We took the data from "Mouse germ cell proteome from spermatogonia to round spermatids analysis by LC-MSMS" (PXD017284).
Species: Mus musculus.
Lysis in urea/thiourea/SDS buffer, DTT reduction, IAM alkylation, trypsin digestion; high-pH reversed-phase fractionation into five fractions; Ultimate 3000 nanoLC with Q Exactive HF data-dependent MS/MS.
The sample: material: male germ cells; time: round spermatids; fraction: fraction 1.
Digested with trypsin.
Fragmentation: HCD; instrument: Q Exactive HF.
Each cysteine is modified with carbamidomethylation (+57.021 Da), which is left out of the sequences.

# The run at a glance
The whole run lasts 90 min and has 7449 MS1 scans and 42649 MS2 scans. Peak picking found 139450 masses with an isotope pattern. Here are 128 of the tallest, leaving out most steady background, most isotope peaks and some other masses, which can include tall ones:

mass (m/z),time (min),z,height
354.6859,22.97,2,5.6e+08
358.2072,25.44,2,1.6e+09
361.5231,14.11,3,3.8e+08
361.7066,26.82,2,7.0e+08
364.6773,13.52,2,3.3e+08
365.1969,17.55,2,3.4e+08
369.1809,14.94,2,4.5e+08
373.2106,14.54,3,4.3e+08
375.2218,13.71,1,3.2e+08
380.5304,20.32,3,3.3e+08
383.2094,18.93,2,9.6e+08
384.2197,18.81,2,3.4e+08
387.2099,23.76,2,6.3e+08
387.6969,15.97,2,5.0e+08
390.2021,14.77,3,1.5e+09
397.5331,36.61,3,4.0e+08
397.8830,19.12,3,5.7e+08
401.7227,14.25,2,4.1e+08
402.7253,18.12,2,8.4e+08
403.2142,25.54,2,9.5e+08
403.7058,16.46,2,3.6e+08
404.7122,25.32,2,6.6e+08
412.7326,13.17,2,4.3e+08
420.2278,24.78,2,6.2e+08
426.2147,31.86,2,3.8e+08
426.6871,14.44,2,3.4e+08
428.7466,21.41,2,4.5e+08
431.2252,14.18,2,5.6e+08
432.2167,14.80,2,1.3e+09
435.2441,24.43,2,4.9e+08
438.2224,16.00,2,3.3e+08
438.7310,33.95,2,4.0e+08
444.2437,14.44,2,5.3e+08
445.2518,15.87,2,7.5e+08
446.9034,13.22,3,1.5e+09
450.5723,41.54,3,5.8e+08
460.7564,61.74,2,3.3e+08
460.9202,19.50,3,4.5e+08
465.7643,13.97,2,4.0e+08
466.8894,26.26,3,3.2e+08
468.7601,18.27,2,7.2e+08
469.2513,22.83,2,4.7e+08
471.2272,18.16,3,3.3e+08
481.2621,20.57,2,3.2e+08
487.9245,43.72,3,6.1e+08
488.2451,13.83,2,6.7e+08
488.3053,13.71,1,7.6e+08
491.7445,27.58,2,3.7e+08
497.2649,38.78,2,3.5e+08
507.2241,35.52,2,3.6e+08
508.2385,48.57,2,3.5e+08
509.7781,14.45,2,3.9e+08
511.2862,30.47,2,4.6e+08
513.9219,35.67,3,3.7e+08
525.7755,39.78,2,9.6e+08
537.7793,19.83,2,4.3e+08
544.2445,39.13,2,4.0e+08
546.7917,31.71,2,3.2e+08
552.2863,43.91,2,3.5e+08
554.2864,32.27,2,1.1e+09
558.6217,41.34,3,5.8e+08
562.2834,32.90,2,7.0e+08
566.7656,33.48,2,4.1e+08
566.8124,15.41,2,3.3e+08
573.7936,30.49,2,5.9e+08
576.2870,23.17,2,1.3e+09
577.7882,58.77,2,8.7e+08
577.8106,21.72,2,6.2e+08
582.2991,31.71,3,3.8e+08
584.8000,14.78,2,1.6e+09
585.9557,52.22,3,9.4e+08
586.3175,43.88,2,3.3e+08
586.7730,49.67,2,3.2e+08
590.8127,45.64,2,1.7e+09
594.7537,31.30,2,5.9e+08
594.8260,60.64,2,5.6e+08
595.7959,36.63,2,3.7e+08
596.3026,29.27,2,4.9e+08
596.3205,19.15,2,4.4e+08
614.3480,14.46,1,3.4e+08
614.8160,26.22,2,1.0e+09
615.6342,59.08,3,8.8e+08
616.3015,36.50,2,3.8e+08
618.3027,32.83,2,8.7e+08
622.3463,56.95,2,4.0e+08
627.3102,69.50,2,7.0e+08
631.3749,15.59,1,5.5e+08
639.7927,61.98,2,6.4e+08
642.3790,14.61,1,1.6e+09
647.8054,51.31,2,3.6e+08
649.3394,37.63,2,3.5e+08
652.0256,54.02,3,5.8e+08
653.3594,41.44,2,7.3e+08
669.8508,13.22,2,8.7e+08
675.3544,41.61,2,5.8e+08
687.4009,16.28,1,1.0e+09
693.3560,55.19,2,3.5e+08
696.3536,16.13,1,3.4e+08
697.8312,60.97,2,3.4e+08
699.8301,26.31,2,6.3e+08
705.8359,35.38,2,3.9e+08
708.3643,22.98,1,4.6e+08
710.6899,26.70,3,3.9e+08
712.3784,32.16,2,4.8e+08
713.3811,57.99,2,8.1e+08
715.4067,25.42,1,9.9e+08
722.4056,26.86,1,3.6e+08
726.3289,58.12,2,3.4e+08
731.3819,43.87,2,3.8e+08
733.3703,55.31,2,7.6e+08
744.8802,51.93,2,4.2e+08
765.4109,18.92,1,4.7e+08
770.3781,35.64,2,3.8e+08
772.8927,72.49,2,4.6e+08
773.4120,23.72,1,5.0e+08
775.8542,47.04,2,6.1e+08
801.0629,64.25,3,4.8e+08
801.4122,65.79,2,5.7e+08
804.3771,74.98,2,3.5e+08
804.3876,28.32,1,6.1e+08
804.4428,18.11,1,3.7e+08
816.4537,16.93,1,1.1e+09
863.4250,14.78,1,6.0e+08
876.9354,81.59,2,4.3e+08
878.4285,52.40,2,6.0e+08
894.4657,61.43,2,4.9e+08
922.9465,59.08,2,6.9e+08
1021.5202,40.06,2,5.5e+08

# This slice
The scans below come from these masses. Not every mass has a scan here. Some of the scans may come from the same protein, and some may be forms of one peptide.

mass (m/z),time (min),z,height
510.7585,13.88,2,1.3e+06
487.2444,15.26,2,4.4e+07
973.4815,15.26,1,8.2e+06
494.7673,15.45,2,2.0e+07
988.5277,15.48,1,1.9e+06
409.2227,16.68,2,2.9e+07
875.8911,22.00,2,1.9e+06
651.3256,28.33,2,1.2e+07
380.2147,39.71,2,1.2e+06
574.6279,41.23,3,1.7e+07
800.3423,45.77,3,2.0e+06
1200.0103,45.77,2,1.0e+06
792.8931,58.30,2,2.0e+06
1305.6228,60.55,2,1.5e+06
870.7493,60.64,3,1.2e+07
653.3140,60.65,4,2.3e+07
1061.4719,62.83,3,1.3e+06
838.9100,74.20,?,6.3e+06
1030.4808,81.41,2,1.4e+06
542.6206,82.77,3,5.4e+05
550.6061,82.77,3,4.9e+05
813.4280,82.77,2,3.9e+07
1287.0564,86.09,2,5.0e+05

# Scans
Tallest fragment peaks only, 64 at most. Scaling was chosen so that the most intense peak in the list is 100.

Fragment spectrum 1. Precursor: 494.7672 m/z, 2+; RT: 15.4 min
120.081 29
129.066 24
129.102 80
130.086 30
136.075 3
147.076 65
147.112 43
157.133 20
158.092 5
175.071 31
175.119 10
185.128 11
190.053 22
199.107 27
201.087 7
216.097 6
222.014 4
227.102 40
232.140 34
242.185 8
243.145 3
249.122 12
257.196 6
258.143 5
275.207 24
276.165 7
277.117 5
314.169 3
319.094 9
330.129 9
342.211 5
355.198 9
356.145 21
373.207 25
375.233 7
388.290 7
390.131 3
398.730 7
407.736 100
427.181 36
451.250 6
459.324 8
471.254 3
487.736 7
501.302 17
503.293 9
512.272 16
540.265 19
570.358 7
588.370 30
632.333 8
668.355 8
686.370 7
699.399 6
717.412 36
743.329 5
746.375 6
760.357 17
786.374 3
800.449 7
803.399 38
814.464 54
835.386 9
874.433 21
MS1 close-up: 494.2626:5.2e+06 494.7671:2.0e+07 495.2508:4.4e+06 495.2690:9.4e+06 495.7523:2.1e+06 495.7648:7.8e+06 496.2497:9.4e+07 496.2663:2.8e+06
Interpretation: SSPEEALKK (very high, 99%)
Protein: Anamorsin (Ciapin1, Q8WTY4)
Annotated peaks:
120.081 29 unassigned
129.066 24 unassigned
129.102 80 y1-H2O
130.086 30 y1-NH3
136.075 3 unassigned
147.076 65 a2
147.112 43 y1
157.133 20 unassigned
158.092 5 unassigned
175.071 31 b2
175.119 10 unassigned
185.128 11 unassigned
190.053 22 unassigned
199.107 27 unassigned
201.087 7 unassigned
216.097 6 unassigned
222.014 4 unassigned
227.102 40 unassigned
232.140 34 unassigned
242.185 8 unassigned
243.145 3 unassigned
249.122 12 unassigned
257.196 6 y2-H2O
258.143 5 unassigned
275.207 24 y2
276.165 7 unassigned
277.117 5 unassigned
314.169 3 int. EAL
319.094 9 unassigned
330.129 9 int. EEA
342.211 5 unassigned
355.198 9 unassigned
356.145 21 int. PEE
373.207 25 unassigned
375.233 7 unassigned
388.290 7 y3
390.131 3 unassigned
398.730 7 y7-H2O^2+
407.736 100 y7^2+
427.181 36 int. PEEA
451.250 6 y8^2+
459.324 8 y4
471.254 3 unassigned
487.736 7 unassigned
501.302 17 unassigned
503.293 9 unassigned
512.272 16 unassigned
540.265 19 int. PEEAL
570.358 7 y5-H2O
588.370 30 y5
632.333 8 unassigned
668.355 8 int. PEEALK
686.370 7 unassigned
699.399 6 y6-H2O
717.412 36 y6
743.329 5 unassigned
746.375 6 unassigned
760.357 17 unassigned
786.374 3 unassigned
800.449 7 unassigned
803.399 38 unassigned
814.464 54 y7
835.386 9 unassigned
874.433 21 unassigned

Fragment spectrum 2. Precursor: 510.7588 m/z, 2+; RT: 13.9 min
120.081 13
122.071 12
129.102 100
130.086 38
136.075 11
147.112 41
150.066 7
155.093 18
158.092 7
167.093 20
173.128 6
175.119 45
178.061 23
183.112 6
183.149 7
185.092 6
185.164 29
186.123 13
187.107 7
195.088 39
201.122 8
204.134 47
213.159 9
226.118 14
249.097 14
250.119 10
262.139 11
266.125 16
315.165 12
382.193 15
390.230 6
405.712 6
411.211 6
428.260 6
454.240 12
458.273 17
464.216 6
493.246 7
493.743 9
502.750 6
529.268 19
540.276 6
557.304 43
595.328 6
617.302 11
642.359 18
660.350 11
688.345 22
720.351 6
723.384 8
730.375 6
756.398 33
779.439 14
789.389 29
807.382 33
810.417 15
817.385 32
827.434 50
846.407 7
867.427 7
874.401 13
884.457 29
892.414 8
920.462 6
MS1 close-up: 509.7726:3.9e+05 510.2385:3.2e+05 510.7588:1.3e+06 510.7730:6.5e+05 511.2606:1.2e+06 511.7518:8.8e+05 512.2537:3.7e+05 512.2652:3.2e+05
Interpretation: RVTAEMEGK (very high, 99%)
Protein: Uncharacterized protein C19orf47 homolog (Q8R3Y5)
Annotated peaks:
120.081 13 unassigned
122.071 12 unassigned
129.102 100 y1-H2O
130.086 38 y1-NH3
136.075 11 unassigned
147.112 41 y1
150.066 7 unassigned
155.093 18 unassigned
158.092 7 unassigned
167.093 20 unassigned
173.128 6 unassigned
175.119 45 unassigned
178.061 23 unassigned
183.112 6 unassigned
183.149 7 unassigned
185.092 6 unassigned
185.164 29 unassigned
186.123 13 y2-H2O
187.107 7 y2-NH3
195.088 39 unassigned
201.122 8 unassigned
204.134 47 y2
213.159 9 unassigned
226.118 14 unassigned
249.097 14 unassigned
250.119 10 unassigned
262.139 11 unassigned
266.125 16 unassigned
315.165 12 y3-H2O
382.193 15 unassigned
390.230 6 unassigned
405.712 6 unassigned
411.211 6 unassigned
428.260 6 b4
454.240 12 unassigned
458.273 17 unassigned
464.216 6 y4
493.246 7 unassigned
493.743 9 unassigned
502.750 6 unassigned
529.268 19 unassigned
540.276 6 b5-NH3
557.304 43 b5
595.328 6 unassigned
617.302 11 unassigned
642.359 18 unassigned
660.350 11 a6
688.345 22 b6
720.351 6 unassigned
723.384 8 unassigned
730.375 6 unassigned
756.398 33 unassigned
779.439 14 unassigned
789.389 29 a7
807.382 33 unassigned
810.417 15 unassigned
817.385 32 b7
827.434 50 unassigned
846.407 7 y8-H2O
867.427 7 unassigned
874.401 13 b8
884.457 29 unassigned
892.414 8 unassigned
920.462 6 unassigned
Probably mixed in: DPSGAHPSVR, charge 2, m/z 511.75; its peaks: y1 175.12, y4 458.27, y5 595.33, y7 723.38, y8 810.42

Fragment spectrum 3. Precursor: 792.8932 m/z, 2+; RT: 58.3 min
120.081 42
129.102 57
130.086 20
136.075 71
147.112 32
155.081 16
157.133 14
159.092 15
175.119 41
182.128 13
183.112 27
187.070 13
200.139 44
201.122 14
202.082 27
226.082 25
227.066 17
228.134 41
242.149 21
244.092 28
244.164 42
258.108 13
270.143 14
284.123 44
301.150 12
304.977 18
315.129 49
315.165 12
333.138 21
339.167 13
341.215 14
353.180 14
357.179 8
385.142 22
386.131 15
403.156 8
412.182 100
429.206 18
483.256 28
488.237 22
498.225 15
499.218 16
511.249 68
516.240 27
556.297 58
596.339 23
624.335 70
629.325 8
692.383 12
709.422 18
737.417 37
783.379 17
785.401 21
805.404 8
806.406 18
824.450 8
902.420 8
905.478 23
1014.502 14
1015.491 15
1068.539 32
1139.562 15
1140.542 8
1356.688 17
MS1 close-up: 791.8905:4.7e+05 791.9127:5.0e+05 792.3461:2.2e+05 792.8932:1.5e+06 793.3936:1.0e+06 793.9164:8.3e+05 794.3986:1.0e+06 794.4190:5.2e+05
Interpretation: PGEQVLLSNSNLQDA (very high, 99%)
Protein: Anamorsin (Ciapin1, Q8WTY4)
Annotated peaks:
120.081 42 unassigned
129.102 57 unassigned
130.086 20 unassigned
136.075 71 unassigned
147.112 32 unassigned
155.081 16 b2
157.133 14 unassigned
159.092 15 unassigned
175.119 41 unassigned
182.128 13 unassigned
183.112 27 unassigned
187.070 13 y2-H2O
200.139 44 unassigned
201.122 14 unassigned
202.082 27 unassigned
226.082 25 unassigned
227.066 17 unassigned
228.134 41 unassigned
242.149 21 unassigned
244.092 28 unassigned
244.164 42 unassigned
258.108 13 unassigned
270.143 14 unassigned
284.123 44 b3
301.150 12 unassigned
304.977 18 unassigned
315.129 49 y3-H2O
315.165 12 int. LSN
333.138 21 y3
339.167 13 int. EQV-H2O
341.215 14 int. QVL
353.180 14 unassigned
357.179 8 int. EQV
385.142 22 unassigned
386.131 15 unassigned
403.156 8 int. SNSN
412.182 100 b4
429.206 18 int. NSNL
483.256 28 a5
488.237 22 unassigned
498.225 15 unassigned
499.218 16 unassigned
511.249 68 b5
516.240 27 unassigned
556.297 58 unassigned
596.339 23 a6
624.335 70 b6
629.325 8 unassigned
692.383 12 unassigned
709.422 18 a7
737.417 37 b7
783.379 17 unassigned
785.401 21 unassigned
805.404 8 unassigned
806.406 18 unassigned
824.450 8 b8
902.420 8 unassigned
905.478 23 unassigned
1014.502 14 unassigned
1015.491 15 unassigned
1068.539 32 unassigned
1139.562 15 b11
1140.542 8 unassigned
1356.688 17 unassigned

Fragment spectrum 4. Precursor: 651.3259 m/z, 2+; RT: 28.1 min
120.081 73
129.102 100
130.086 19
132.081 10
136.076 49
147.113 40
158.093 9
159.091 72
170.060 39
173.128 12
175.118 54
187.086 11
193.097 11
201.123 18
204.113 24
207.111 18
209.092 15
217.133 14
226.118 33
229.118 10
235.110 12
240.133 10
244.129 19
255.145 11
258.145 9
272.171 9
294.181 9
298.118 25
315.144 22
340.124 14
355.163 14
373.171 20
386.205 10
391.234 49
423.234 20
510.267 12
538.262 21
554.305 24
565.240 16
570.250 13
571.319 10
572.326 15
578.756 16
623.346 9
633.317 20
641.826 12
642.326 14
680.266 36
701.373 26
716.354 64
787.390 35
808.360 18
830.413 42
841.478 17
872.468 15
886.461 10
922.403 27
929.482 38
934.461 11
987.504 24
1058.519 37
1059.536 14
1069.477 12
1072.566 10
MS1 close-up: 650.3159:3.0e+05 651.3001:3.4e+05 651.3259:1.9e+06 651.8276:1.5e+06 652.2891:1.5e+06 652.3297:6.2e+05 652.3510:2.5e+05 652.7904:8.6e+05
Interpretation: WQTVAPSEQQK (high, 95%)
Protein: Zinc finger MYND domain-containing protein 10 (Zmynd10, Q99ML0)
Annotated peaks:
120.081 73 unassigned
129.102 100 y1-H2O
130.086 19 y1-NH3
132.081 10 unassigned
136.076 49 unassigned
147.113 40 y1
158.093 9 unassigned
159.091 72 immonium W
170.060 39 unassigned
173.128 12 unassigned
175.118 54 unassigned
187.086 11 unassigned
193.097 11 unassigned
201.123 18 unassigned
204.113 24 unassigned
207.111 18 unassigned
209.092 15 unassigned
217.133 14 unassigned
226.118 33 unassigned
229.118 10 unassigned
235.110 12 unassigned
240.133 10 unassigned
244.129 19 unassigned
255.145 11 unassigned
258.145 9 y2-NH3
272.171 9 unassigned
294.181 9 unassigned
298.118 25 b2-NH3
315.144 22 b2
340.124 14 unassigned
355.163 14 unassigned
373.171 20 unassigned
386.205 10 y3-NH3
391.234 49 unassigned
423.234 20 unassigned
510.267 12 unassigned
538.262 21 unassigned
554.305 24 unassigned
565.240 16 unassigned
570.250 13 int. PSEQQ
571.319 10 unassigned
572.326 15 unassigned
578.756 16 unassigned
623.346 9 unassigned
633.317 20 unassigned
641.826 12 unassigned
642.326 14 prec-H2O^2+
680.266 36 unassigned
701.373 26 unassigned
716.354 64 y6
787.390 35 y7
808.360 18 unassigned
830.413 42 unassigned
841.478 17 unassigned
872.468 15 unassigned
886.461 10 y8
922.403 27 unassigned
929.482 38 unassigned
934.461 11 unassigned
987.504 24 y9
1058.519 37 unassigned
1059.536 14 unassigned
1069.477 12 unassigned
1072.566 10 unassigned
Probably mixed in: DKEVEFGGPAPR, charge 2, m/z 651.33; its peaks: y1 175.12, b2 244.13, y2 272.17, b3 373.17, y6 554.31, y7 701.37, y8 830.41, y9 929.48, y10 1058.52

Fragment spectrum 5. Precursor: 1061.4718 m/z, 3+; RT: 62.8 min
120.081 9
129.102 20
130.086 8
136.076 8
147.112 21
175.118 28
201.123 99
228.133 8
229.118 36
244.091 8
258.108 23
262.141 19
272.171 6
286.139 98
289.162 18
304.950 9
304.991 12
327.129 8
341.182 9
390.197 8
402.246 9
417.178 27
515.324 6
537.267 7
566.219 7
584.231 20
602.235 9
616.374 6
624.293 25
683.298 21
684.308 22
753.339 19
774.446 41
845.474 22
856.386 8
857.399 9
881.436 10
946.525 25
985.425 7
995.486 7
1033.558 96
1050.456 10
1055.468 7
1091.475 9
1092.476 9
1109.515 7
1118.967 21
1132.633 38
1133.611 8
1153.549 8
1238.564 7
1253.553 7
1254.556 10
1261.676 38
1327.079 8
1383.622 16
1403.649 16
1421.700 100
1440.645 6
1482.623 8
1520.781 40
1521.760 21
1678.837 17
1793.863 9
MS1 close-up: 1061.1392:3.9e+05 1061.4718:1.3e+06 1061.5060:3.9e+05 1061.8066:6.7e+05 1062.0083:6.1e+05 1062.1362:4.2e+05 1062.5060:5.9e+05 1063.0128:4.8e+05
Interpretation: DIGMLNTSLHATANEMDEENNKESFQDK picked at isotope +1 (high, 95%) or DIGMLN(deam)TSLHATANEMDEENNKESFQDK (very low, 5%)
The extra dalton could be deamidation or an isotope peak.
Protein: F-box only protein 30 (Fbxo30, Q8BJL1)
Annotated peaks (first sequence):
120.081 9 immonium F
129.102 20 y1-H2O
130.086 8 y1-NH3
136.076 8 unassigned
147.112 21 y1
175.118 28 unassigned
201.123 99 a2
228.133 8 int. LN
229.118 36 b2
244.091 8 int. NE
258.108 23 unassigned
262.141 19 y2
272.171 6 unassigned
286.139 98 b3
289.162 18 unassigned
304.950 9 unassigned
304.991 12 unassigned
327.129 8 unassigned
341.182 9 unassigned
390.197 8 y3
402.246 9 unassigned
417.178 27 b4
515.324 6 unassigned
537.267 7 y4
566.219 7 unassigned
584.231 20 unassigned
602.235 9 unassigned
616.374 6 unassigned
624.293 25 y5
683.298 21 unassigned
684.308 22 y11^2+
753.339 19 y6
774.446 41 unassigned
845.474 22 unassigned
856.386 8 unassigned
857.399 9 unassigned
881.436 10 y7
946.525 25 unassigned
985.425 7 unassigned
995.486 7 y8
1033.558 96 unassigned
1050.456 10 y18^2+
1055.468 7 prec-NH3^3+
1091.475 9 unassigned
1092.476 9 y9-NH3
1109.515 7 y9
1118.967 21 y19^2+
1132.633 38 unassigned
1133.611 8 unassigned
1153.549 8 b11
1238.564 7 y10
1253.553 7 unassigned
1254.556 10 unassigned
1261.676 38 unassigned
1327.079 8 unassigned
1383.622 16 unassigned
1403.649 16 unassigned
1421.700 100 b14-H2O
1440.645 6 unassigned
1482.623 8 y12
1520.781 40 unassigned
1521.760 21 unassigned
1678.837 17 unassigned
1793.863 9 unassigned

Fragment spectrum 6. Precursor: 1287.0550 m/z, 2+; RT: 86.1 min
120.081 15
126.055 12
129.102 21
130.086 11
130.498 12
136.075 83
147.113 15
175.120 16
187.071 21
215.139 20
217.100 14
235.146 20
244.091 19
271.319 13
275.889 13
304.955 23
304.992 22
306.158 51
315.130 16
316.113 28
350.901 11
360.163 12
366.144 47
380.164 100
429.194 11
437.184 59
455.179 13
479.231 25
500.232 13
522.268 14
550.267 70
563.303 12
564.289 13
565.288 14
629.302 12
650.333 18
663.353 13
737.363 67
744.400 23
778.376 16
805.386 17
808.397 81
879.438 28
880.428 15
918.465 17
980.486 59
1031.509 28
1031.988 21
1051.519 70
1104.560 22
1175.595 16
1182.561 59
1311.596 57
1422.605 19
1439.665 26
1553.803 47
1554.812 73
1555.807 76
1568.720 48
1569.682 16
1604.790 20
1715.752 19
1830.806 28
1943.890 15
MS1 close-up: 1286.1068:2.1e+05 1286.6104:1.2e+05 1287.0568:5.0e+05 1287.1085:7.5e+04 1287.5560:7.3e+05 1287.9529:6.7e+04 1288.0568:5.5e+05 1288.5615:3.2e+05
Interpretation: no peptide assigned

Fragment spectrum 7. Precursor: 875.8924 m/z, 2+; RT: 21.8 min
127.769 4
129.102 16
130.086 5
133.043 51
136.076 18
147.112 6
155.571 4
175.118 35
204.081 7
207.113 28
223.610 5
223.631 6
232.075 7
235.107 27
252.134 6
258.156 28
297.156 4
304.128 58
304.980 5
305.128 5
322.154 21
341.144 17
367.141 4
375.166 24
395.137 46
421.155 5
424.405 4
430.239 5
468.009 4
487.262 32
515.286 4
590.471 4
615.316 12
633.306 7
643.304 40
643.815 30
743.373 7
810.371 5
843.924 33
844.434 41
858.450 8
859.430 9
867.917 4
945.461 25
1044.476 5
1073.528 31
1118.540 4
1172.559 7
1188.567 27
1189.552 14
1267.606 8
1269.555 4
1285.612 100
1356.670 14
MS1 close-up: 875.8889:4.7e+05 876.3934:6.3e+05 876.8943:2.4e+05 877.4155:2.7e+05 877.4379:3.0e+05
Interpretation: AYCAPN(deam)QTTQQGPSAR (very high, 99%)
Protein: Polyadenylate-binding protein (Pabpc6, Q9D4E6)
Annotated peaks:
127.769 4 unassigned
129.102 16 unassigned
130.086 5 unassigned
133.043 51 immonium C(cam)
136.076 18 immonium Y
147.112 6 unassigned
155.571 4 unassigned
175.118 35 y1
204.081 7 int. CA-CO
207.113 28 a2
223.610 5 unassigned
223.631 6 unassigned
232.075 7 int. CA
235.107 27 b2
252.134 6 unassigned
258.156 28 unassigned
297.156 4 unassigned
304.128 58 unassigned
304.980 5 unassigned
305.128 5 unassigned
322.154 21 unassigned
341.144 17 int. PN(deam)Q
367.141 4 a3
375.166 24 unassigned
395.137 46 b3
421.155 5 unassigned
424.405 4 unassigned
430.239 5 y4
468.009 4 unassigned
487.262 32 y5
515.286 4 unassigned
590.471 4 unassigned
615.316 12 y6
633.306 7 unassigned
643.304 40 y12^2+
643.815 30 unassigned
743.373 7 y7
810.371 5 unassigned
843.924 33 unassigned
844.434 41 y8
858.450 8 unassigned
859.430 9 unassigned
867.917 4 unassigned
945.461 25 y9
1044.476 5 unassigned
1073.528 31 y10
1118.540 4 unassigned
1172.559 7 unassigned
1188.567 27 y11
1189.552 14 unassigned
1267.606 8 y12-H2O
1269.555 4 unassigned
1285.612 100 y12
1356.670 14 y13

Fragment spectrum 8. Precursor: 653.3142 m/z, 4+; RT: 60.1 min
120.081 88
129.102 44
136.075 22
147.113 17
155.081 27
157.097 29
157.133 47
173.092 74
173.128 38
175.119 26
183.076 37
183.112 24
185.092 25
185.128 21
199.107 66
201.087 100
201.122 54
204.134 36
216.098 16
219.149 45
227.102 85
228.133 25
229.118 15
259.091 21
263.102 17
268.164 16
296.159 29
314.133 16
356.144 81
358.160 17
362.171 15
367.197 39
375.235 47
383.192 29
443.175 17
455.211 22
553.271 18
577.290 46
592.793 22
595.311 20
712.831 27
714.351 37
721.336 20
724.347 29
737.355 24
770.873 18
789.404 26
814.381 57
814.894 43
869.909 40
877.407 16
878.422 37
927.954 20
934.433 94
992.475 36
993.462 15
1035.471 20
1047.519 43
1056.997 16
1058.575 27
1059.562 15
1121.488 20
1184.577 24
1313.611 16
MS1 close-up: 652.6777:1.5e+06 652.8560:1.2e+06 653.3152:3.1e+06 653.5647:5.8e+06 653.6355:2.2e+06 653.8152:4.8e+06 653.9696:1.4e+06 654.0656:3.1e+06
Interpretation: EALSPEEVQSVQEHLGYHSDSLR (very high, 99%)
Protein: Anamorsin (Ciapin1, Q8WTY4)
Annotated peaks:
120.081 88 unassigned
129.102 44 unassigned
136.075 22 immonium Y
147.113 17 unassigned
155.081 27 unassigned
157.097 29 int. SP-CO
157.133 47 int. AL-CO
173.092 74 a2
173.128 38 int. LS-CO
175.119 26 y1
183.076 37 b2-H2O
183.112 24 int. LS-H2O
185.092 25 int. SP
185.128 21 int. AL
199.107 66 int. PE-CO
201.087 100 b2
201.122 54 int. LS
204.134 36 unassigned
216.098 16 int. QS
219.149 45 unassigned
227.102 85 int. PE
228.133 25 int. VQ
229.118 15 int. EV
259.091 21 int. EE
263.102 17 unassigned
268.164 16 unassigned
296.159 29 b3-H2O
314.133 16 int. SPE
356.144 81 int. PEE
358.160 17 int. EEV
362.171 15 unassigned
367.197 39 unassigned
375.235 47 y3
383.192 29 b4-H2O
443.175 17 int. SPEE
455.211 22 int. PEEV
553.271 18 unassigned
577.290 46 y5
592.793 22 y10^2+
595.311 20 unassigned
712.831 27 y12-NH3^2+
714.351 37 y6
721.336 20 y12^2+
724.347 29 unassigned
737.355 24 y19^3+
770.873 18 y13^2+
789.404 26 unassigned
814.381 57 y14^2+
814.894 43 unassigned
869.909 40 y15-NH3^2+
877.407 16 y7
878.422 37 y15^2+
927.954 20 y16^2+
934.433 94 y8
992.475 36 y17^2+
993.462 15 unassigned
1035.471 20 unassigned
1047.519 43 y9
1056.997 16 y18^2+
1058.575 27 unassigned
1059.562 15 unassigned
1121.488 20 unassigned
1184.577 24 y10
1313.611 16 y11

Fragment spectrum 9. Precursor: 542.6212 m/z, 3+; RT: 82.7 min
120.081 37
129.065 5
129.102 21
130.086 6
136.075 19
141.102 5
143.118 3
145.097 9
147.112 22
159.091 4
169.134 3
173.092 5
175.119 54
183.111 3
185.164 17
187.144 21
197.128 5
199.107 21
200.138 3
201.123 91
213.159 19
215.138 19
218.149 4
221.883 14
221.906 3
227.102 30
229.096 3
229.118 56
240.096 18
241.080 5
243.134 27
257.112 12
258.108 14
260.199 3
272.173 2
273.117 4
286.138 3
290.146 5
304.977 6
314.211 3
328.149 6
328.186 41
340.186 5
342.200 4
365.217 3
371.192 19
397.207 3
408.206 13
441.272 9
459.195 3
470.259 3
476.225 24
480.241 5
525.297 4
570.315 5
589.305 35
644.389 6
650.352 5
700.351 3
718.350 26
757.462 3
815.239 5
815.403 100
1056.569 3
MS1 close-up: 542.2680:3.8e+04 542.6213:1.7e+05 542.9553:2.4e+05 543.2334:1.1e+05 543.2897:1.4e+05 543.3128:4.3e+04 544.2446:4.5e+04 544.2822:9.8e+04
Interpretation: DLVLEQIPEIWDR (very high, 99%)
Protein: Zinc finger MYND domain-containing protein 10 (Zmynd10, Q99ML0)
Annotated peaks:
120.081 37 unassigned
129.065 5 unassigned
129.102 21 unassigned
130.086 6 unassigned
136.075 19 unassigned
141.102 5 unassigned
143.118 3 unassigned
145.097 9 unassigned
147.112 22 unassigned
159.091 4 immonium W
169.134 3 unassigned
173.092 5 unassigned
175.119 54 y1
183.111 3 unassigned
185.164 17 int. LV-CO
187.144 21 unassigned
197.128 5 unassigned
199.107 21 int. PE-CO
200.138 3 unassigned
201.123 91 a2
213.159 19 int. LV
215.138 19 int. LE-CO
218.149 4 unassigned
221.883 14 unassigned
221.906 3 unassigned
227.102 30 int. PE
229.096 3 unassigned
229.118 56 b2
240.096 18 int. EQ-H2O
241.080 5 unassigned
243.134 27 int. LE
257.112 12 unassigned
258.108 14 int. EQ
260.199 3 unassigned
272.173 2 unassigned
273.117 4 y2-NH3
286.138 3 unassigned
290.146 5 y2
304.977 6 unassigned
314.211 3 unassigned
328.149 6 unassigned
328.186 41 b3
340.186 5 int. IPE
342.200 4 int. VLE
365.217 3 unassigned
371.192 19 int. LEQ
397.207 3 unassigned
408.206 13 y6^2+
441.272 9 b4
459.195 3 y3-NH3
470.259 3 int. VLEQ
476.225 24 y3
480.241 5 unassigned
525.297 4 unassigned
570.315 5 b5
589.305 35 y4
644.389 6 unassigned
650.352 5 unassigned
700.351 3 unassigned
718.350 26 y5
757.462 3 unassigned
815.239 5 unassigned
815.403 100 y6
1056.569 3 unassigned

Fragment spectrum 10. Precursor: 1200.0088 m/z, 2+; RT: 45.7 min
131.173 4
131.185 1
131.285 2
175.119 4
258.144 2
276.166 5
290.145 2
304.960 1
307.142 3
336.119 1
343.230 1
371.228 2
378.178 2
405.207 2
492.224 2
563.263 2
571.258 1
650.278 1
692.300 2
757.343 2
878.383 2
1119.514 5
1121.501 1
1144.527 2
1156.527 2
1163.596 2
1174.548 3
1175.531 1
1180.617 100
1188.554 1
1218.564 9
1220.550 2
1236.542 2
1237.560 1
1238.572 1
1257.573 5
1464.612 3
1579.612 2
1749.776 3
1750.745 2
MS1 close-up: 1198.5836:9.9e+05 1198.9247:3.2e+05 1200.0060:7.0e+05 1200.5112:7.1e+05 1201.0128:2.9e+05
Interpretation: GYDSAGVGLDGGNDKDWEANACK (high, 90%)
Protein: Glutamine--fructose-6-phosphate aminotransferase [isomerizing] 1 (Gfpt1, P47856)
Annotated peaks:
131.173 4 unassigned
131.185 1 unassigned
131.285 2 unassigned
175.119 4 unassigned
258.144 2 unassigned
276.166 5 unassigned
290.145 2 unassigned
304.960 1 unassigned
307.142 3 y2
336.119 1 b3
343.230 1 unassigned
371.228 2 unassigned
378.178 2 y3
405.207 2 unassigned
492.224 2 y4
563.263 2 y5
571.258 1 unassigned
650.278 1 b7
692.300 2 y6
757.343 2 unassigned
878.383 2 y7
1119.514 5 unassigned
1121.501 1 y9
1144.527 2 unassigned
1156.527 2 unassigned
1163.596 2 unassigned
1174.548 3 unassigned
1175.531 1 unassigned
1180.617 100 unassigned
1188.554 1 unassigned
1218.564 9 unassigned
1220.550 2 unassigned
1236.542 2 y10
1237.560 1 unassigned
1238.572 1 unassigned
1257.573 5 unassigned
1464.612 3 y13
1579.612 2 unassigned
1749.776 3 y16
1750.745 2 unassigned

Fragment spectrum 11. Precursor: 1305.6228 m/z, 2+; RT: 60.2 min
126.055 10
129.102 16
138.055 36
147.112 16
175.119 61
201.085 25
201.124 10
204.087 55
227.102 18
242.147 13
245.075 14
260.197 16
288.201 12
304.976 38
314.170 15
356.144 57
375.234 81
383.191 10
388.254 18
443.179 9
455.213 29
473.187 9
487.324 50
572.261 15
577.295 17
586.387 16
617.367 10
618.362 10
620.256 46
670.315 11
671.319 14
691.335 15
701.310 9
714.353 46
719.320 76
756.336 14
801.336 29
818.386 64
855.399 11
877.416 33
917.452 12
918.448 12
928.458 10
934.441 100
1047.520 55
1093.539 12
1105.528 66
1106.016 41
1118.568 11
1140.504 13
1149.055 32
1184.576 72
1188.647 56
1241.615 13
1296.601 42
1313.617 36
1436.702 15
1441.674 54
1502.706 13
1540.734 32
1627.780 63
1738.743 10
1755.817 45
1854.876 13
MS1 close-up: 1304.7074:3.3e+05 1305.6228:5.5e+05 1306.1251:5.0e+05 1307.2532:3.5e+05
Same neutral mass as scan 8, in a different charge state and at about the same time. The peaks in common include scan 8's y3, y5, y6, y7, y8, y9, y10 and y11.
Interpretation: EALSPEEVQSVQEHLGYHSDSLR (very high, 99%)
Protein: Anamorsin (Ciapin1, Q8WTY4)
Annotated peaks:
126.055 10 unassigned
129.102 16 unassigned
138.055 36 unassigned
147.112 16 unassigned
175.119 61 y1
201.085 25 b2
201.124 10 int. LS
204.087 55 unassigned
227.102 18 int. PE
242.147 13 unassigned
245.075 14 unassigned
260.197 16 unassigned
288.201 12 y2
304.976 38 unassigned
314.170 15 b3
356.144 57 int. PEE
375.234 81 y3
383.191 10 b4-H2O
388.254 18 unassigned
443.179 9 int. SPEE
455.213 29 int. PEEV
473.187 9 unassigned
487.324 50 unassigned
572.261 15 unassigned
577.295 17 y5
586.387 16 unassigned
617.367 10 unassigned
618.362 10 unassigned
620.256 46 unassigned
670.315 11 unassigned
671.319 14 unassigned
691.335 15 unassigned
701.310 9 unassigned
714.353 46 y6
719.320 76 unassigned
756.336 14 b7
801.336 29 unassigned
818.386 64 unassigned
855.399 11 b8
877.416 33 y7
917.452 12 unassigned
918.448 12 unassigned
928.458 10 unassigned
934.441 100 y8
1047.520 55 y9
1093.539 12 unassigned
1105.528 66 y19^2+
1106.016 41 unassigned
1118.568 11 unassigned
1140.504 13 unassigned
1149.055 32 y20^2+
1184.576 72 y10
1188.647 56 unassigned
1241.615 13 unassigned
1296.601 42 prec-H2O^2+
1313.617 36 y11
1436.702 15 unassigned
1441.674 54 y12
1502.706 13 unassigned
1540.734 32 y13
1627.780 63 y14
1738.743 10 unassigned
1755.817 45 y15
1854.876 13 y16

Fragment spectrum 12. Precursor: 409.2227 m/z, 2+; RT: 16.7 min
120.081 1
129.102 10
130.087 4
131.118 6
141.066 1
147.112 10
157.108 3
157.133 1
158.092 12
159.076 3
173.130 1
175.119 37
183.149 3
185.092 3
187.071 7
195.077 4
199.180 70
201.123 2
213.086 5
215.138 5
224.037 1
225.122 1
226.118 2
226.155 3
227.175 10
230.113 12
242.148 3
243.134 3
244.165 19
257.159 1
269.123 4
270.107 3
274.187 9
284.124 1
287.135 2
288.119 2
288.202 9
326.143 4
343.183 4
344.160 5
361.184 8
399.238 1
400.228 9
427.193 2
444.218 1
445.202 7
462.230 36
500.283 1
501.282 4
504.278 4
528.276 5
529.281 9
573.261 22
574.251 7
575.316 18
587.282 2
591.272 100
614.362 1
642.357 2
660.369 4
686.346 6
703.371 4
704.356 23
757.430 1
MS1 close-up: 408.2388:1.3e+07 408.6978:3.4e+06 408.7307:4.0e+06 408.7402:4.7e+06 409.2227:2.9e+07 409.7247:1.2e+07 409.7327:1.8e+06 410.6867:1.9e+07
Interpretation: LIETGER (very high, 99%)
Protein: Transcription and mRNA export factor ENY2 (Eny2, Q9JIX0)
Annotated peaks:
120.081 1 unassigned
129.102 10 unassigned
130.087 4 unassigned
131.118 6 unassigned
141.066 1 int. TG-H2O
147.112 10 unassigned
157.108 3 y1-H2O
157.133 1 unassigned
158.092 12 y1-NH3
159.076 3 int. TG
173.130 1 unassigned
175.119 37 y1
183.149 3 unassigned
185.092 3 unassigned
187.071 7 int. GE
195.077 4 unassigned
199.180 70 a2
201.123 2 unassigned
213.086 5 unassigned
215.138 5 int. IE-CO
224.037 1 unassigned
225.122 1 int. IE-H2O
226.118 2 unassigned
226.155 3 unassigned
227.175 10 b2
230.113 12 unassigned
242.148 3 unassigned
243.134 3 int. IE
244.165 19 unassigned
257.159 1 unassigned
269.123 4 unassigned
270.107 3 int. ETG-H2O
274.187 9 unassigned
284.124 1 unassigned
287.135 2 y2-NH3
288.119 2 int. ETG
288.202 9 unassigned
326.143 4 unassigned
343.183 4 unassigned
344.160 5 y3-NH3
361.184 8 y3
399.238 1 unassigned
400.228 9 unassigned
427.193 2 unassigned
444.218 1 y4-H2O
445.202 7 y4-NH3
462.230 36 y4
500.283 1 unassigned
501.282 4 unassigned
504.278 4 unassigned
528.276 5 unassigned
529.281 9 unassigned
573.261 22 y5-H2O
574.251 7 y5-NH3
575.316 18 unassigned
587.282 2 unassigned
591.272 100 y5
614.362 1 unassigned
642.357 2 unassigned
660.369 4 unassigned
686.346 6 y6-H2O
703.371 4 unassigned
704.356 23 y6
757.430 1 unassigned

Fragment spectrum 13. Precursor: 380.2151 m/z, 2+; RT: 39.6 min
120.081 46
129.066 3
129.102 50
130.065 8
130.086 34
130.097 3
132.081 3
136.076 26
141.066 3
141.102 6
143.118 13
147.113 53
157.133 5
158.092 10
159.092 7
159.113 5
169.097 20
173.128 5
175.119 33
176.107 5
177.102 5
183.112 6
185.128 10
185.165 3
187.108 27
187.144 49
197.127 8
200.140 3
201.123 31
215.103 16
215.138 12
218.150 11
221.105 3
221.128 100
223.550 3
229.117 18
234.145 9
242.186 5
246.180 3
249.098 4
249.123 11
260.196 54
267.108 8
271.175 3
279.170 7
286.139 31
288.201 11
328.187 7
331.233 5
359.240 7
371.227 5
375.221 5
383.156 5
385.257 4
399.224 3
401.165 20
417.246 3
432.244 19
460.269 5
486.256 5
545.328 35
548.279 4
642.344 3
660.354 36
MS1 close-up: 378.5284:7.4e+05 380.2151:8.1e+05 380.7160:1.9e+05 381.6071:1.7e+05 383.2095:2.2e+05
Interpretation: VDLGDLK (very high, 99%)
Protein: F-box only protein 30 (Fbxo30, Q8BJL1) (or a close relative)
Annotated peaks:
120.081 46 unassigned
129.066 3 unassigned
129.102 50 y1-H2O
130.065 8 unassigned
130.086 34 y1-NH3
130.097 3 unassigned
132.081 3 unassigned
136.076 26 unassigned
141.066 3 unassigned
141.102 6 unassigned
143.118 13 unassigned
147.113 53 y1
157.133 5 unassigned
158.092 10 unassigned
159.092 7 unassigned
159.113 5 unassigned
169.097 20 unassigned
173.128 5 unassigned
175.119 33 unassigned
176.107 5 unassigned
177.102 5 unassigned
183.112 6 unassigned
185.128 10 unassigned
185.165 3 unassigned
187.108 27 a2
187.144 49 unassigned
197.127 8 unassigned
200.140 3 unassigned
201.123 31 unassigned
215.103 16 b2
215.138 12 unassigned
218.150 11 unassigned
221.105 3 unassigned
221.128 100 unassigned
223.550 3 unassigned
229.117 18 unassigned
234.145 9 unassigned
242.186 5 y2-H2O
246.180 3 unassigned
249.098 4 unassigned
249.123 11 unassigned
260.196 54 y2
267.108 8 unassigned
271.175 3 unassigned
279.170 7 unassigned
286.139 31 int. DLG
288.201 11 unassigned
328.187 7 b3
331.233 5 unassigned
359.240 7 unassigned
371.227 5 unassigned
375.221 5 y3
383.156 5 unassigned
385.257 4 unassigned
399.224 3 int. LGDL
401.165 20 int. DLGD
417.246 3 unassigned
432.244 19 y4
460.269 5 unassigned
486.256 5 unassigned
545.328 35 y5
548.279 4 unassigned
642.344 3 y6-H2O
660.354 36 y6

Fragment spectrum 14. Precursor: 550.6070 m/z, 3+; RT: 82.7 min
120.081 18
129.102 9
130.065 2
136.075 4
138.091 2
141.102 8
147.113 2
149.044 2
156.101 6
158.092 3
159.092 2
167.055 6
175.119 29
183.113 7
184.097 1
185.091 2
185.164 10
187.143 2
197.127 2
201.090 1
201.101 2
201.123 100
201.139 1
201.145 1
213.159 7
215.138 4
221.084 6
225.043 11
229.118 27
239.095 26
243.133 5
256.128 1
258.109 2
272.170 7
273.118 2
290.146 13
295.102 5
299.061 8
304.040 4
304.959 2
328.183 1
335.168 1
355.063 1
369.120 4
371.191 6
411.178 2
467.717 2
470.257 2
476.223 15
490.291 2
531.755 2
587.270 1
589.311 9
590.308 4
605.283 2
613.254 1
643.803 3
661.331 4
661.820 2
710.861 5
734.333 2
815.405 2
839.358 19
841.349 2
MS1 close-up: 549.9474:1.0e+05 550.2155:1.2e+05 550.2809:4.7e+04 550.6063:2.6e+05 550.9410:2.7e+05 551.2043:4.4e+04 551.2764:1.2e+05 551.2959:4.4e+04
Compared with scan 9, the neutral mass is about 23.96 Da heavier. Shared peaks include that scan's b2, b3, y1, y2, y3 and y4. Shifted by that mass: scan 9's y6 to 839.36.
Interpretation: DLVLEQIPEIWDR plus an aluminium ion in place of three protons (+23.958 Da), site not determined (high, 90%)
Protein: Zinc finger MYND domain-containing protein 10 (Zmynd10, Q99ML0)
Annotated peaks:
120.081 18 unassigned
129.102 9 unassigned
130.065 2 unassigned
136.075 4 unassigned
138.091 2 unassigned
141.102 8 unassigned
147.113 2 unassigned
149.044 2 unassigned
156.101 6 unassigned
158.092 3 y1-NH3
159.092 2 immonium W
167.055 6 unassigned
175.119 29 y1
183.113 7 unassigned
184.097 1 unassigned
185.091 2 unassigned
185.164 10 int. LV-CO
187.143 2 unassigned
197.127 2 unassigned
201.090 1 unassigned
201.101 2 unassigned
201.123 100 a2
201.139 1 unassigned
201.145 1 unassigned
213.159 7 int. LV
215.138 4 int. LE-CO
221.084 6 unassigned
225.043 11 unassigned
229.118 27 b2
239.095 26 unassigned
243.133 5 int. LE
256.128 1 unassigned
258.109 2 int. EQ
272.170 7 unassigned
273.118 2 y2-NH3
290.146 13 y2
295.102 5 unassigned
299.061 8 unassigned
304.040 4 unassigned
304.959 2 unassigned
328.183 1 b3
335.168 1 unassigned
355.063 1 unassigned
369.120 4 unassigned
371.191 6 int. LEQ
411.178 2 y6-H2O^2+
467.717 2 y7-H2O^2+
470.257 2 int. VLEQ
476.223 15 y3
490.291 2 unassigned
531.755 2 y8-H2O^2+
587.270 1 unassigned
589.311 9 y4
590.308 4 unassigned
605.283 2 y9^2+
613.254 1 unassigned
643.803 3 unassigned
661.331 4 unassigned
661.820 2 y10^2+
710.861 5 unassigned
734.333 2 unassigned
815.405 2 unassigned
839.358 19 y6
841.349 2 unassigned

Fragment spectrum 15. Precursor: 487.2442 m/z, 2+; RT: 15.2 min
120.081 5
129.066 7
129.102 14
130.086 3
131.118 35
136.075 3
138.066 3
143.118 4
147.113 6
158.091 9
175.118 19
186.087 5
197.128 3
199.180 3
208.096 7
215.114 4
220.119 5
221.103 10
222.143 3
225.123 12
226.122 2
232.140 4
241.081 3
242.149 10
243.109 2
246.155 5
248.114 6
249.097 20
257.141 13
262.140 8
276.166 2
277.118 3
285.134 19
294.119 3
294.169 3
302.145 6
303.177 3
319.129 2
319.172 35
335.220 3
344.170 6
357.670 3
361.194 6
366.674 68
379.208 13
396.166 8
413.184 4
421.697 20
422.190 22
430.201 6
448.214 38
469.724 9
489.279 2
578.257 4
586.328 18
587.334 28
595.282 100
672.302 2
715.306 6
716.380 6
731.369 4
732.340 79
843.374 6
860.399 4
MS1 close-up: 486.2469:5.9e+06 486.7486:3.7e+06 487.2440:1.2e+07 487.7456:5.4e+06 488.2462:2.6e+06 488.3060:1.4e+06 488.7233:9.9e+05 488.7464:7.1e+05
Interpretation: LQHFESGR (very high, 99%)
Protein: Zinc finger MYND domain-containing protein 10 (Zmynd10, Q99ML0)
Annotated peaks:
120.081 5 immonium F
129.066 7 unassigned
129.102 14 unassigned
130.086 3 unassigned
131.118 35 unassigned
136.075 3 unassigned
138.066 3 unassigned
143.118 4 unassigned
147.113 6 unassigned
158.091 9 y1-NH3
175.118 19 y1
186.087 5 unassigned
197.128 3 unassigned
199.180 3 unassigned
208.096 7 unassigned
215.114 4 y2-NH3
220.119 5 unassigned
221.103 10 unassigned
222.143 3 unassigned
225.123 12 b2-NH3
226.122 2 unassigned
232.140 4 y2
241.081 3 unassigned
242.149 10 b2
243.109 2 unassigned
246.155 5 unassigned
248.114 6 unassigned
249.097 20 unassigned
257.141 13 int. HF-CO
262.140 8 unassigned
276.166 2 unassigned
277.118 3 int. FE
285.134 19 int. HF
294.119 3 unassigned
294.169 3 unassigned
302.145 6 y3-NH3
303.177 3 unassigned
319.129 2 unassigned
319.172 35 y3
335.220 3 unassigned
344.170 6 unassigned
357.670 3 y6-H2O^2+
361.194 6 b3-H2O
366.674 68 y6^2+
379.208 13 b3
396.166 8 unassigned
413.184 4 unassigned
421.697 20 y7-H2O^2+
422.190 22 y7-NH3^2+
430.201 6 y4-H2O
448.214 38 y4
469.724 9 unassigned
489.279 2 unassigned
578.257 4 y5-NH3
586.328 18 unassigned
587.334 28 unassigned
595.282 100 y5
672.302 2 unassigned
715.306 6 unassigned
716.380 6 unassigned
731.369 4 unassigned
732.340 79 y6
843.374 6 y7-NH3
860.399 4 y7

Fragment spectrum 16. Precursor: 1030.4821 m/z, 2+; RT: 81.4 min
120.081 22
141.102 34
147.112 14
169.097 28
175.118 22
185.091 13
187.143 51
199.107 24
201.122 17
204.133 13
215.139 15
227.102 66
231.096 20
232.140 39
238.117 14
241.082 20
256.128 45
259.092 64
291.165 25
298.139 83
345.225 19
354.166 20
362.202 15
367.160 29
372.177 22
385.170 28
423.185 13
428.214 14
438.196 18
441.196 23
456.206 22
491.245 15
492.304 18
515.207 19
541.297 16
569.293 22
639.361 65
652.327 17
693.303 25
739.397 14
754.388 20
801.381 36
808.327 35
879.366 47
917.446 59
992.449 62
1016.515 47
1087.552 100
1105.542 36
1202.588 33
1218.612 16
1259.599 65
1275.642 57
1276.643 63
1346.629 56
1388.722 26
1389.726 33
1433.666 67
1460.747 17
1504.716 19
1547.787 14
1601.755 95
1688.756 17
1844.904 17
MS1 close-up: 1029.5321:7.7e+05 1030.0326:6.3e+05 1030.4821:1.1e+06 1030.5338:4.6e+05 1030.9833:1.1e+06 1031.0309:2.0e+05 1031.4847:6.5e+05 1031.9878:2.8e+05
Interpretation: EELSPASSGN(deam)AVYDFFIGR (very high, 99%)
Protein: Delta(14)-sterol reductase LBR (Lbr, Q3U9G9)
Annotated peaks:
120.081 22 immonium F
141.102 34 int. PA-CO
147.112 14 unassigned
169.097 28 int. PA
175.118 22 y1
185.091 13 int. SP
187.143 51 unassigned
199.107 24 unassigned
201.122 17 int. LS
204.133 13 unassigned
215.139 15 unassigned
227.102 66 unassigned
231.096 20 a2
232.140 39 y2
238.117 14 int. SPA-H2O
241.082 20 b2-H2O
256.128 45 int. SPA
259.092 64 b2
291.165 25 unassigned
298.139 83 unassigned
345.225 19 y3
354.166 20 b3-H2O
362.202 15 unassigned
367.160 29 unassigned
372.177 22 b3
385.170 28 unassigned
423.185 13 unassigned
428.214 14 unassigned
438.196 18 unassigned
441.196 23 b4-H2O
456.206 22 unassigned
491.245 15 unassigned
492.304 18 unassigned
515.207 19 int. PASSGN(deam)
541.297 16 unassigned
569.293 22 unassigned
639.361 65 y5
652.327 17 unassigned
693.303 25 unassigned
739.397 14 unassigned
754.388 20 y6
801.381 36 y15^2+
808.327 35 unassigned
879.366 47 unassigned
917.446 59 y7
992.449 62 unassigned
1016.515 47 y8
1087.552 100 y9
1105.542 36 unassigned
1202.588 33 y10
1218.612 16 unassigned
1259.599 65 y11
1275.642 57 unassigned
1276.643 63 unassigned
1346.629 56 y12
1388.722 26 unassigned
1389.726 33 unassigned
1433.666 67 y13
1460.747 17 unassigned
1504.716 19 y14
1547.787 14 unassigned
1601.755 95 y15
1688.756 17 unassigned
1844.904 17 unassigned

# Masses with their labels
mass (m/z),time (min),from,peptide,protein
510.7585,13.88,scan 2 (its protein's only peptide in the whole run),RVTAEMEGK,Uncharacterized protein C19orf47 homolog (Q8R3Y5) (rests on one peptide)
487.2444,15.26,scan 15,LQHFESGR,Zmynd10
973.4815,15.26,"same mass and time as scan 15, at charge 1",LQHFESGR,Zmynd10
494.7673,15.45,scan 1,SSPEEALKK,Ciapin1
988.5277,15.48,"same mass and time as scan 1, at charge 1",SSPEEALKK,Ciapin1
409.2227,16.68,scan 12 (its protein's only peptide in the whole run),LIETGER,Eny2 (rests on one peptide)
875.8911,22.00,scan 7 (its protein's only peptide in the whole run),AYCAPN(deam)QTTQQGPSAR,Pabpc6 (rests on one peptide)
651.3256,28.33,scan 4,WQTVAPSEQQK,Zmynd10
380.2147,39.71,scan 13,VDLGDLK,Fbxo30 (or a close relative)
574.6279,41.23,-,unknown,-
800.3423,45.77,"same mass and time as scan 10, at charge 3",GYDSAGVGLDGGNDKDWEANACK,Gfpt1
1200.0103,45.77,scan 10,GYDSAGVGLDGGNDKDWEANACK,Gfpt1
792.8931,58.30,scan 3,PGEQVLLSNSNLQDA,Ciapin1
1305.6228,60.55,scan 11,EALSPEEVQSVQEHLGYHSDSLR,Ciapin1
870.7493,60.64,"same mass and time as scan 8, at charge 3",EALSPEEVQSVQEHLGYHSDSLR,Ciapin1
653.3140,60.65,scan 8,EALSPEEVQSVQEHLGYHSDSLR,Ciapin1
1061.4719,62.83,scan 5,DIGMLNTSLHATANEMDEENNKESFQDK picked at isotope +1,Fbxo30
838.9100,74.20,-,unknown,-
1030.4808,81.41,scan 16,EELSPASSGN(deam)AVYDFFIGR,Lbr
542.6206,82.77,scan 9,DLVLEQIPEIWDR,Zmynd10
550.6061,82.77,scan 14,"DLVLEQIPEIWDR and an aluminium ion in place of three protons (+23.958 Da), position not fixed by the fragments",Zmynd10
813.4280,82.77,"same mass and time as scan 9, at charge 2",DLVLEQIPEIWDR,Zmynd10
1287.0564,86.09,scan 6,unknown,-

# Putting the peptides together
- Scans 1, 3, 8 and 11: 3 peptides of Anamorsin (Ciapin1, Q8WTY4). These scans cover residues 19-27, 133-155 and 295-309 of its 309 residues.
- Scans 4, 9, 14 and 15: 3 peptides of Zinc finger MYND domain-containing protein 10 (Zmynd10, Q99ML0). These scans cover residues 236-254 and 328-340 of its 440 residues.
- Scans 5 and 13: 2 peptides of F-box only protein 30 (Fbxo30, Q8BJL1). These scans cover residues 207-234 and 372-378 of its 746 residues. 1 of the peptides could also come from a close relative.